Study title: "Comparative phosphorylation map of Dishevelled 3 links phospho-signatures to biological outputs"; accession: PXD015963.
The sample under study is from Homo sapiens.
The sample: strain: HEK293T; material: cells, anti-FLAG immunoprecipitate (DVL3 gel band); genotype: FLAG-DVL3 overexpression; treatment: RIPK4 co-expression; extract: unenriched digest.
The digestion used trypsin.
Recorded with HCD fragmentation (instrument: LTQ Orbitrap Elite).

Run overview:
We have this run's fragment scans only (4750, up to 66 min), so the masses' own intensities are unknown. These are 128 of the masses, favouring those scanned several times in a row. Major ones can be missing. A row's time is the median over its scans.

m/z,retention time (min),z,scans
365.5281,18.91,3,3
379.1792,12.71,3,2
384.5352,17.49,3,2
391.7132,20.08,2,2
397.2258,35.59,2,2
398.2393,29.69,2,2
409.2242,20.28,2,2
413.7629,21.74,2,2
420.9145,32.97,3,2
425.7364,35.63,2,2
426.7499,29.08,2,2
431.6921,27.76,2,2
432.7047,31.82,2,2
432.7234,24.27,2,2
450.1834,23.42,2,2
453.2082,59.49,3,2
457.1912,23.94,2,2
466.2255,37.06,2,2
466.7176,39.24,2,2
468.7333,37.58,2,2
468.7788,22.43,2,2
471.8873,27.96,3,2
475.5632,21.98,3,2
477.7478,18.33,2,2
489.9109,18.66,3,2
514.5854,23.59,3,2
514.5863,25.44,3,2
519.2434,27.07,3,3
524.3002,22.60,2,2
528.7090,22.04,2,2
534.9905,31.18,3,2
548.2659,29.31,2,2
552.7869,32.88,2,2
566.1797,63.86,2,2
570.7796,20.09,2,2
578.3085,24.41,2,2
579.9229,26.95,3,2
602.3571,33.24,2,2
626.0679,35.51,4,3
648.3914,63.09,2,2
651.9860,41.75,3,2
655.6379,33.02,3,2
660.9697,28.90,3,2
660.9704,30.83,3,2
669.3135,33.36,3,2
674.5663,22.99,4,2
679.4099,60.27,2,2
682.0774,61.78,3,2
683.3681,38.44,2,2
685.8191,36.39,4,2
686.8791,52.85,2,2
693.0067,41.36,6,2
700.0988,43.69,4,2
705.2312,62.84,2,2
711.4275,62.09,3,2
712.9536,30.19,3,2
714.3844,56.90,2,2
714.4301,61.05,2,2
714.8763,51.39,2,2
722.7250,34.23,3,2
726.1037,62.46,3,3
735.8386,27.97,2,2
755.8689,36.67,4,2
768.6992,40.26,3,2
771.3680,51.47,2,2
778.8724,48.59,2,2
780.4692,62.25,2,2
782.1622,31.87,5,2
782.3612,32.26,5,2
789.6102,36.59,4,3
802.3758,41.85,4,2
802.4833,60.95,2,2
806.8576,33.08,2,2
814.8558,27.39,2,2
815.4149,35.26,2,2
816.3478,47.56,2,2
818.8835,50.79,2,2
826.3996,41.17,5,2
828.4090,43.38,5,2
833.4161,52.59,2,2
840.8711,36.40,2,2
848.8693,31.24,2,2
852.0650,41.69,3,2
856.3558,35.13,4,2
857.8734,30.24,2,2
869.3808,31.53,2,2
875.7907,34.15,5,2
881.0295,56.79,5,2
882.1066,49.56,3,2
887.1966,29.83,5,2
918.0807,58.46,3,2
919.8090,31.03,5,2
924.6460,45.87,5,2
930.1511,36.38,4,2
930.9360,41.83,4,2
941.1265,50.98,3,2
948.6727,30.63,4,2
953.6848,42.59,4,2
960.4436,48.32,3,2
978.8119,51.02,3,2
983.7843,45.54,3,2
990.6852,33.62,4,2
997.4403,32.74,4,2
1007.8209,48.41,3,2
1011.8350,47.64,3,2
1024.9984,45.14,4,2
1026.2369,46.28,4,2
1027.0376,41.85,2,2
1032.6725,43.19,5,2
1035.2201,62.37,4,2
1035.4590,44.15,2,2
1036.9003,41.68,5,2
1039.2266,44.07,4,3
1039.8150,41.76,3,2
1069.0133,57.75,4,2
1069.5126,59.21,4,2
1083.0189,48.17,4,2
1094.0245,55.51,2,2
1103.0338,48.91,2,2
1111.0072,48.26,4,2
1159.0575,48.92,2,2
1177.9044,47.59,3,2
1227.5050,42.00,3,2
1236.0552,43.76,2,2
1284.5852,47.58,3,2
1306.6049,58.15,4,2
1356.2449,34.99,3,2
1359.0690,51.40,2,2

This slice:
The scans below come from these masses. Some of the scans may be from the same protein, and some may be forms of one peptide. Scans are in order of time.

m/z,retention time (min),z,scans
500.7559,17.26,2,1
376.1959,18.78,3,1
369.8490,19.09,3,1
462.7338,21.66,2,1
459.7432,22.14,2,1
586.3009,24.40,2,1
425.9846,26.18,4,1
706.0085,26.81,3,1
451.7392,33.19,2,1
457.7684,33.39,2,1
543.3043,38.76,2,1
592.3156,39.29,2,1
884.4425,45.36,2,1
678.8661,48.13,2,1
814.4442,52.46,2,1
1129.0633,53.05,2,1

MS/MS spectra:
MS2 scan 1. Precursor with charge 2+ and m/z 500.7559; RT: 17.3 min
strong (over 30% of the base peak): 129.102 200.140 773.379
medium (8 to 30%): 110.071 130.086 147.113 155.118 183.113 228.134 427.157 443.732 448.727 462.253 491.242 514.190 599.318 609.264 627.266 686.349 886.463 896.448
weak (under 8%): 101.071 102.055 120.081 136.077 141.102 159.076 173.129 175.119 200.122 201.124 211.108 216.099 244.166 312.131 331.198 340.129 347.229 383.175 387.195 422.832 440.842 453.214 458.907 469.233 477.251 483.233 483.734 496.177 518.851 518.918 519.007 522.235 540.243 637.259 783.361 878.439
Sequence: NLSSHDSIK (secure, 99%)
Matched peaks:
110.071	imm H
129.102	y1-H2O
130.086	y1-NH3
147.113	y1
173.129	int. LS-CO
183.113	int. LS-H2O
200.140	a2
201.124	int. LS
211.108	b2-NH3
228.134	b2
312.131	int. SSH
347.229	y3
387.195	y7^2
427.157	int. SSHD
443.732	y8^2
462.253	y4
522.235	b5-NH3
599.318	y5
637.259	b6-NH3
686.349	y6
773.379	y7
886.463	y8

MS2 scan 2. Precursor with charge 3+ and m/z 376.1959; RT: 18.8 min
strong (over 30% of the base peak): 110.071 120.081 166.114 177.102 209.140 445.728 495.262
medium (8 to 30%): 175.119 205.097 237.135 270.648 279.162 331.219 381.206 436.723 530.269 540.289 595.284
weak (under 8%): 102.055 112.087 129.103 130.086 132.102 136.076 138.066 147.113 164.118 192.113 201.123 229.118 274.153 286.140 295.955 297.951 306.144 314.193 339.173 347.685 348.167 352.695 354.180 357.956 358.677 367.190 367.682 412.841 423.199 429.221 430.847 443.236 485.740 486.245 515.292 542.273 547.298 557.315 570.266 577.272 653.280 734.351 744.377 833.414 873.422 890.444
Sequence: HVEGFPERR (secure, 99%)
Matched peaks:
102.055	imm E
110.071	imm H
112.087	imm R-NH3
120.081	imm F
166.114	y2^2
175.119	y1
177.102	int. GF-CO
201.123	int. VE-CO
205.097	int. GF
209.140	a2
229.118	int. VE
237.135	b2
270.648	y4-NH3^2
279.162	y4^2
286.140	int. VEG
314.193	y2-NH3
331.219	y2
348.167	b3-H2O
352.695	y5^2
381.206	y6^2
423.199	b4
436.723	y7-H2O^2
443.236	y3-NH3
445.728	y7^2
495.262	y8^2
530.269	int. FPER
540.289	y4-NH3
542.273	a5
557.315	y4
570.266	b5
744.377	y6-NH3
873.422	y7-NH3
890.444	y7

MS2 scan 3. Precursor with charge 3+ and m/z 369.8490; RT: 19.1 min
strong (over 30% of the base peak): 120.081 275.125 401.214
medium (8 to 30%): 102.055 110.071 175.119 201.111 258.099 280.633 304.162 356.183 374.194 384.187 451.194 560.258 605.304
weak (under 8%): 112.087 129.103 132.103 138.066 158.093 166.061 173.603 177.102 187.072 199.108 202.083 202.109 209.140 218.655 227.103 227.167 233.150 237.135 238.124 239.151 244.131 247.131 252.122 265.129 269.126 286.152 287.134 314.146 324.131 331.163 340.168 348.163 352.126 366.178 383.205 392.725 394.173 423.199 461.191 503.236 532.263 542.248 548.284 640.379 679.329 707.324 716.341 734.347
Sequence: HHVEGFPER (secure, 99%)
Matched peaks:
102.055	imm E
110.071	imm H
112.087	imm R-NH3
120.081	imm F
138.066	b2^2
158.093	y1-NH3
175.119	y1
187.072	int. EG
199.108	int. PE-CO
201.111	y3^2
209.140	int. HV-CO
227.103	int. PE
237.135	int. HV
247.131	a2
252.122	b4^2
275.125	b2
280.633	b5^2
286.152	y2-H2O
287.134	y2-NH3
304.162	y2
356.183	b3-H2O
366.178	int. HVE
374.194	b3
383.205	y3-H2O
384.187	y3-NH3
401.214	y3
423.199	int. HVEG
503.236	b4
532.263	a5
542.248	b5-H2O
548.284	y4
560.258	b5
605.304	y5
679.329	a6
707.324	b6
716.341	y6-H2O
734.347	y6

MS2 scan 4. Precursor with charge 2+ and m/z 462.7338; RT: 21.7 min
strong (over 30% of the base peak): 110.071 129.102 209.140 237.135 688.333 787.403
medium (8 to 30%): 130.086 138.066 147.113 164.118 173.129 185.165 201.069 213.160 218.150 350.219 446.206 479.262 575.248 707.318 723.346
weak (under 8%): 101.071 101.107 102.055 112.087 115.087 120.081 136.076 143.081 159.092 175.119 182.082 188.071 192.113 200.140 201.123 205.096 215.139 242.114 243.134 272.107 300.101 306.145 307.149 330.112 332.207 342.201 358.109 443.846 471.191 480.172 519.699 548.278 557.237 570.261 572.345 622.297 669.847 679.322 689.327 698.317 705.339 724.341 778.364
Sequence: HVIEC[+125.0477]AK (probable, 90%)
Matched peaks:
101.107	imm K
102.055	imm E
110.071	imm H
129.102	y1-H2O
130.086	y1-NH3
147.113	y1
185.165	int. VI-CO
200.140	y2-H2O
201.123	y2-NH3
209.140	a2
213.160	int. VI
215.139	int. IE-CO
218.150	y2
237.135	b2
243.134	int. IE
272.107	int. C[+125.0477]A-CO
300.101	int. C[+125.0477]A
330.112	int. EC[+125.0477]-CO
332.207	b3-H2O
342.201	int. VIE
350.219	b3
358.109	int. EC[+125.0477]
446.206	y3
471.191	int. IEC[+125.0477]
479.262	b4
557.237	y4-H2O
570.261	int. VIEC[+125.0477]
575.248	y4
679.322	a5
688.333	y5
707.318	b5
787.403	y6

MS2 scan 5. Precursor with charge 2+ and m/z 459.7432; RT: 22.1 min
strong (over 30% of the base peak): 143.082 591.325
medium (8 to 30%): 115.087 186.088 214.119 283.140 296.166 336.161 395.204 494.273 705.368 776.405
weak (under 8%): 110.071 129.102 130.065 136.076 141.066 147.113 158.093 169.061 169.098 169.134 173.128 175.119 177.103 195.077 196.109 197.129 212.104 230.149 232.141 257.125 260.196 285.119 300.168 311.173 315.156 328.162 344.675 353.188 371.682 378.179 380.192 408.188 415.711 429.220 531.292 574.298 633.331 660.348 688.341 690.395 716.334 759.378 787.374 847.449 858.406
Sequence: AAANPVYGR (secure, 99%)
Matched peaks:
115.087	a2
136.076	imm Y
143.082	b2
158.093	y1-NH3
169.134	int. PV-CO
175.119	y1
186.088	int. AN
196.109	b3-H2O
197.129	int. PV
212.104	int. NP
214.119	b3
232.141	y2
257.125	int. AAN
283.140	int. ANP
296.166	y5^2
300.168	a4
311.173	int. NPV
328.162	b4
344.675	y6-NH3^2
353.188	y6^2
378.179	y3-NH3
380.192	y7-NH3^2
395.204	y3
408.188	b5-NH3
415.711	y8-NH3^2
494.273	y4
574.298	y5-NH3
591.325	y5
688.341	y6-NH3
705.368	y6
759.378	y7-NH3
776.405	y7
847.449	y8

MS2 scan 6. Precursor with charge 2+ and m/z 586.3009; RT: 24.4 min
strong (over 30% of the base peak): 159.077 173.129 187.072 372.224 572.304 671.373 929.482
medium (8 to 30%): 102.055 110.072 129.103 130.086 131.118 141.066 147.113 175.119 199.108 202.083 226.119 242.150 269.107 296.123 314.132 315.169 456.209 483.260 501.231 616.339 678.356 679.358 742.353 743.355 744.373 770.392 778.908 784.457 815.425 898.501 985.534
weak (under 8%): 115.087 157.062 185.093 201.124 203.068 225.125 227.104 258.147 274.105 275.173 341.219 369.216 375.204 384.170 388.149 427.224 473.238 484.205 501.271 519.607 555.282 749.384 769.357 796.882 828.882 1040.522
Sequence: GESNLVAEPQK (secure, 99%)
Matched peaks:
102.055	imm E
129.103	y1-H2O
130.086	y1-NH3
147.113	y1
159.077	a2
187.072	b2
199.108	int. EP-CO
202.083	int. SN
226.119	int. PQ
227.104	int. EP
258.147	y2-NH3
274.105	b3
275.173	y2
315.169	int. SNL
372.224	y3
388.149	b4
473.238	a5
483.260	y4-H2O
484.205	b5-NH3
501.231	b5
501.271	y4
555.282	y5-NH3
572.304	y5
671.373	y6
784.457	y7
898.501	y8
985.534	y9

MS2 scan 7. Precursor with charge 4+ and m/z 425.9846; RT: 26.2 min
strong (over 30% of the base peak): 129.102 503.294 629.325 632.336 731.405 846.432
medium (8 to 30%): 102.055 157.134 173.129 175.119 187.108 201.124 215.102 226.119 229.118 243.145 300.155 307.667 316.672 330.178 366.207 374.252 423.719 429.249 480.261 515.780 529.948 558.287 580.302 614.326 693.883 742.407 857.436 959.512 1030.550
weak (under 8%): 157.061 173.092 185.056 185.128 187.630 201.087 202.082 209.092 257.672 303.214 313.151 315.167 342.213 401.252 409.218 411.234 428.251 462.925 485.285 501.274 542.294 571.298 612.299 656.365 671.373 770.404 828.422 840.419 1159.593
Sequence: LSNKVEAIDVEEAKR (secure, 99%)
Matched peaks:
102.055	imm E
157.134	int. AI-CO
173.092	int. EA-CO
173.129	a2
175.119	y1
185.128	int. AI
187.108	int. DV-CO
187.630	y3^2
201.087	int. EA
201.124	b2
202.082	int. SN
215.102	int. DV
229.118	int. VE
243.145	y4-H2O^2
300.155	int. VEA
303.214	y2
307.667	y5-H2O^2
315.167	b3
316.672	y5^2
330.178	int. SNK
342.213	int. NKV
366.207	y6^2
374.252	y3
423.719	y7^2
428.251	b8^2
429.249	int. SNKV
462.925	y12^3
480.261	y8^2
485.285	y4-H2O
503.294	y4
515.780	y9^2
529.948	y14^3
571.298	y10-H2O^2
580.302	y10^2
614.326	y5-H2O
632.336	y5
671.373	b6
693.883	y12^2
731.405	y6
742.407	b7
828.422	y7-H2O
846.432	y7
959.512	y8
1030.550	y9
1159.593	y10

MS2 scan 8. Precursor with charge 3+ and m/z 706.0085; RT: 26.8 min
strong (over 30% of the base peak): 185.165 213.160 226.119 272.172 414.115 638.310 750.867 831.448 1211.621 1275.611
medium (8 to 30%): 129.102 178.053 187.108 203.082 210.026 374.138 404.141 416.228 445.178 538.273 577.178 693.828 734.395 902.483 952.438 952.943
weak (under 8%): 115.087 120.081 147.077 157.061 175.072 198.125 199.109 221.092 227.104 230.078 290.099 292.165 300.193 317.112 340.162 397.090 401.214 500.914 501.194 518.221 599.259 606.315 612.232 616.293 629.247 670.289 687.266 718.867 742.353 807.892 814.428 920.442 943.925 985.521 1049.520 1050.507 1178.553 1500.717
Sequence: LVSSDNPQPEM(ox)APPVHEPR (secure, 99%)
Matched peaks:
147.077	int. SS-CO
157.061	int. SS-H2O
175.072	int. SS
185.165	a2
187.108	int. VS
198.125	int. PQ-CO
199.109	int. PE-CO
213.160	b2
226.119	int. PQ
227.104	int. PE
230.078	int. DN
272.172	y2
290.099	int. SSD
300.193	b3
317.112	int. SDN
340.162	int. NPQ
374.138	int. PEM(ox)
401.214	y3
404.141	int. SSDN
416.228	y7^2
445.178	int. PEM(ox)A
538.273	y4
606.315	y11-CH4SO^2
616.293	b6
638.310	y11^2
670.289	int. PQPEM(ox)A
693.828	y12-NH3^2
718.867	y13-CH4SO^2
734.395	y6
742.353	y13-NH3^2
750.867	y13^2
807.892	y14^2
814.428	y7-NH3
831.448	y7
902.483	y8
920.442	b9-H2O
943.925	y17-NH3^2
952.438	y17^2
952.943	y17^2 M+1
985.521	y9-CH4SO
1049.520	y9
1178.553	y10
1211.621	y11-CH4SO
1275.611	y11
1500.717	y13

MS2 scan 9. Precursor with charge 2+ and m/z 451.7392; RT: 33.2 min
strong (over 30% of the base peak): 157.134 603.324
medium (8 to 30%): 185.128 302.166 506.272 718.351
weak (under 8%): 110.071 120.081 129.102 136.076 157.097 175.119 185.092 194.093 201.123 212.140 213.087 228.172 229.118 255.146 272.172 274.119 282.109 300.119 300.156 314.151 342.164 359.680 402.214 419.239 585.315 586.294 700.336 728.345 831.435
Sequence: ALDPSFPR (secure, 99%)
Matched peaks:
120.081	imm F
157.097	int. PS-CO
157.134	a2
175.119	y1
185.092	int. PS
185.128	b2
201.123	int. LD-CO
213.087	int. DP
229.118	int. LD
255.146	y2-NH3
272.172	y2
282.109	int. DPS-H2O
300.119	int. DPS
300.156	b3
302.166	y5^2
359.680	y6^2
402.214	y3-NH3
419.239	y3
506.272	y4
585.315	y5-H2O
586.294	y5-NH3
603.324	y5
700.336	y6-H2O
718.351	y6
831.435	y7

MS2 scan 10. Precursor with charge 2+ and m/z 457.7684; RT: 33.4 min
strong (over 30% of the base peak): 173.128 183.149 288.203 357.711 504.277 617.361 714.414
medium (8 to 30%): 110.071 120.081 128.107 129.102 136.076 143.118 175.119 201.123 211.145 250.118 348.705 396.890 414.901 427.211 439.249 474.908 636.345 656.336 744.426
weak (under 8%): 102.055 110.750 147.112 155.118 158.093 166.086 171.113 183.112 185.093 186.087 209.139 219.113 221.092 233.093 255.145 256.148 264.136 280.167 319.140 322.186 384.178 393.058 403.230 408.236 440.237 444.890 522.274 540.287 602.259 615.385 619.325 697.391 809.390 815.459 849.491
Sequence: VTPLTDLR (secure, 99%)
Matched peaks:
158.093	y1-NH3
173.128	a2
175.119	y1
183.112	b2-H2O
183.149	int. PL-CO
201.123	b2
211.145	int. PL
280.167	b3-H2O
288.203	y2
348.705	y6-H2O^2
357.711	y6^2
403.230	y3
408.236	y7^2
504.277	y4
617.361	y5
697.391	y6-NH3
714.414	y6
815.459	y7

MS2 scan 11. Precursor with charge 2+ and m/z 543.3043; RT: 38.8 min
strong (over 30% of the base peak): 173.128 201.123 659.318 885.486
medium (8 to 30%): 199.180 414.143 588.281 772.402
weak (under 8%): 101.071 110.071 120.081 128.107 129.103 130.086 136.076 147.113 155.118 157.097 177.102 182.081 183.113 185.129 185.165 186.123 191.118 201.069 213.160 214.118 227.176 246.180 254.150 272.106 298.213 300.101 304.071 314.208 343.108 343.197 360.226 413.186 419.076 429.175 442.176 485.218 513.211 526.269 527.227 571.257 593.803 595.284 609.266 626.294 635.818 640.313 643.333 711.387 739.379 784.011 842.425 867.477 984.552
Sequence: TVLIAC[+125.0477]NVK (probable, 90%)
Matched peaks:
129.103	y1-H2O
130.086	y1-NH3
147.113	y1
173.128	a2
183.113	b2-H2O
185.129	int. IA
185.165	int. VL-CO
186.123	int. NV-CO
199.180	int. LI-CO
201.123	b2
213.160	int. VL
214.118	int. NV
227.176	int. LI
246.180	y2
272.106	int. AC[+125.0477]-CO
298.213	int. LIA
300.101	int. AC[+125.0477]
314.208	b3
343.108	int. C[+125.0477]N
343.197	y3-NH3
360.226	y3
413.186	int. IAC[+125.0477]
414.143	int. AC[+125.0477]N
442.176	int. C[+125.0477]NV
513.211	int. AC[+125.0477]NV
526.269	int. LIAC[+125.0477]
527.227	int. IAC[+125.0477]N
571.257	y4-NH3
588.281	y4
659.318	y5
772.402	y6
885.486	y7
984.552	y8

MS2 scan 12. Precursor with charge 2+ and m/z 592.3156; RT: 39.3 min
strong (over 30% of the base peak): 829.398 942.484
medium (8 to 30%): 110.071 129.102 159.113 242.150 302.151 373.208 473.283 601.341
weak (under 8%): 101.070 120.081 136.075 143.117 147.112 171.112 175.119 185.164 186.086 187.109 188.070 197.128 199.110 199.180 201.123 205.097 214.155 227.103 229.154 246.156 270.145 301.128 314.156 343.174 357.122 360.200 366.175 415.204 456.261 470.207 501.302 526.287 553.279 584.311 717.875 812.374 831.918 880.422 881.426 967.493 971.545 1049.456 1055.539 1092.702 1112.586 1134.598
Sequence: AGIIC[+125.0477]QLNAR (probable, 90%)
Matched peaks:
101.070	a2
143.117	int. GI-CO
171.112	int. GI
175.119	y1
186.086	int. NA
214.155	a3
242.150	b3
246.156	y2
343.174	y3-NH3
357.122	int. C[+125.0477]Q
360.200	y3
415.204	y6^2
456.261	y4-NH3
470.207	int. IC[+125.0477]Q
473.283	y4
584.311	y5-NH3
601.341	y5
812.374	y6-NH3
829.398	y6
942.484	y7
1112.586	y9

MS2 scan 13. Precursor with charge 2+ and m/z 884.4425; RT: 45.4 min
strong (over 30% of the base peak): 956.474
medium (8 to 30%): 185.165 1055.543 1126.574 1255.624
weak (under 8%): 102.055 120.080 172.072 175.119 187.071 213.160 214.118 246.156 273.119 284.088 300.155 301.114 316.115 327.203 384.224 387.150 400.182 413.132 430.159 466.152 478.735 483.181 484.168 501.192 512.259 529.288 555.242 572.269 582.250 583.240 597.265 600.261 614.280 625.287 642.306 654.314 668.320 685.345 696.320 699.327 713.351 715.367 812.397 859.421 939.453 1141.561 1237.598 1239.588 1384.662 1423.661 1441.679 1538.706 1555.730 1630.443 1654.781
Sequence: IVNGEEAVPGSWPWQV (probable, 90%)
Matched peaks:
102.055	imm E
172.072	int. NG
185.165	a2
187.071	int. GE
213.160	b2
214.118	int. VN
300.155	int. EAV
301.114	int. NGE
316.115	int. GEE
327.203	b3
384.224	b4
400.182	int. VNGE
430.159	int. NGEE
512.259	y4-NH3
529.288	y4
625.287	b6-NH3
642.306	b6
696.320	b7-NH3
713.351	b7
715.367	y5
859.421	y7
939.453	y8-NH3
956.474	y8
1055.543	y9
1126.574	y10
1237.598	y11-H2O
1239.588	b12
1255.624	y11
1384.662	y12
1423.661	y13-H2O
1441.679	y13
1538.706	y14-NH3
1555.730	y14
1654.781	y15

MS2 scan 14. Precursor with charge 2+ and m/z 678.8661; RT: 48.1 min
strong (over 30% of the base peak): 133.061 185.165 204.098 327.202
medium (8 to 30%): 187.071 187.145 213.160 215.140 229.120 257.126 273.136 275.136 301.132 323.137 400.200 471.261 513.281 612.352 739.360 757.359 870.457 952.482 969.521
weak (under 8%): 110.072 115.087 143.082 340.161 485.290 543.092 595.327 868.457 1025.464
Sequence: LVNWVQQTLAAN (secure, 99%)
Matched peaks:
115.087	int. AA-CO
133.061	y1
143.082	int. AA
185.165	a2
187.071	y2-NH3
187.145	int. TL-CO
204.098	y2
213.160	b2
215.140	int. TL
257.126	y3-H2O
273.136	int. NW-CO
275.136	y3
301.132	int. NW
327.202	b3
400.200	int. VNW
471.261	y5-H2O
485.290	a4
513.281	b4
595.327	b5-NH3
612.352	b5
952.482	b8-NH3
969.521	b8

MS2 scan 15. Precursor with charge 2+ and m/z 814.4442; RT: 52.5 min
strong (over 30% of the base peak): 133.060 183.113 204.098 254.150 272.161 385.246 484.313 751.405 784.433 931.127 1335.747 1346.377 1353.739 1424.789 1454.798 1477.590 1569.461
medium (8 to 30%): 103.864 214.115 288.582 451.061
Compared with scan 14, the neutral mass is about 271.16 Da heavier. The peaks in common include that scan's y1 and y2. Shifted by that mass: that scan's b2 to 484.313 (b5 here), b4 to 784.433 (b7 here).
Sequence: VTALVNWVQQTLAAN (secure, 99%)
Matched peaks:
133.060	y1
183.113	b2-H2O
204.098	y2
254.150	b3-H2O
272.161	b3
385.246	b4
484.313	b5
784.433	b7
1335.747	b12-H2O
1353.739	b12
1424.789	b13

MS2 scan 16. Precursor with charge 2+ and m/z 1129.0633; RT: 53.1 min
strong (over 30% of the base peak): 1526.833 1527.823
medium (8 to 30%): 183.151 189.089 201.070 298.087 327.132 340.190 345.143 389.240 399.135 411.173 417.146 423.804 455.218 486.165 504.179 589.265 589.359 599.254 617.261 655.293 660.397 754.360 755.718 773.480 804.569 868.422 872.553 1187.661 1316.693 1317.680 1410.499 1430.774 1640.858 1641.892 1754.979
Sequence: STC[+125.0477]SLNPIEDEAVIASLLEK (probable, 90%)
Matched peaks:
189.089	b2
340.190	int. PIE
389.240	y3
399.135	b3-H2O
417.146	b3
455.218	int. PIED
486.165	b4-H2O
504.179	b4
589.265	a5
589.359	y5
599.254	b5-H2O
617.261	b5
655.293	int. PIEDEA
660.397	y6
773.480	y7
872.553	y8
1187.661	y11
1316.693	y12
1526.833	y14
1527.823	y14 M+1
1640.858	y15

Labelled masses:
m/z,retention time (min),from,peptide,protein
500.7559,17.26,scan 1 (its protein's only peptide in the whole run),NLSSHDSIK,CTNND1 (rests on one peptide)
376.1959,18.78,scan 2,HVEGFPERR,DVL2
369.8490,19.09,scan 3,HHVEGFPER,DVL2
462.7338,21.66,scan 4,HVIEC[+125.0477]AK,MSH2
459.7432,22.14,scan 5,AAANPVYGR,MCM3
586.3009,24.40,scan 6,GESNLVAEPQK,NCAPH
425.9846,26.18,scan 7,LSNKVEAIDVEEAKR,MCM4
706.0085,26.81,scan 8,LVSSDNPQPEM(ox)APPVHEPR,DVL2
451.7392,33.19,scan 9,ALDPSFPR,NSUN2
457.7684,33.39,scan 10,VTPLTDLR,MSH2
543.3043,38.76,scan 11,TVLIAC[+125.0477]NVK,MCM3
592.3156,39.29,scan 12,AGIIC[+125.0477]QLNAR,MCM4
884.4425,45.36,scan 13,IVNGEEAVPGSWPWQV,"Chymotrypsinogen A (P00766) of Bos taurus, a contaminant"
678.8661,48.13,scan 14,LVNWVQQTLAAN,"Chymotrypsinogen A (P00766) of Bos taurus, a contaminant"
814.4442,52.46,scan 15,VTALVNWVQQTLAAN,"Chymotrypsinogen A (P00766) of Bos taurus, a contaminant"
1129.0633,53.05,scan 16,STC[+125.0477]SLNPIEDEAVIASLLEK,NSUN2

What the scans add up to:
- Scans 2, 3 and 8: 3 peptides of Segment polarity protein dishevelled homolog DVL-2 (DVL2, O14641). These scans cover residues 89-107 and 464-473 of its 736 residues.
- Scans 4 and 10: 2 peptides of DNA mismatch repair protein Msh2 (MSH2, P43246). These scans cover residues 437-444 and 839-845 of its 934 residues.
- Scans 5 and 11: 2 peptides of DNA replication licensing factor MCM3 (MCM3, P25205). These scans cover residues 258-266 and 450-458 of its 808 residues.
- Scans 7 and 12: 2 peptides of DNA replication licensing factor MCM4 (MCM4, P33991). These scans cover residues 601-610 and 749-763 of its 863 residues.
- Scans 9 and 16: 2 peptides of RNA cytosine C(5)-methyltransferase NSUN2 (NSUN2, Q08J23). These scans cover residues 319-338 and 538-545 of its 767 residues.
- Scans 13, 14 and 15: 3 peptides of Chymotrypsinogen A (P00766, Bos taurus), a common contaminant. These scans cover residues 16-31 and 231-245 of its 245 residues.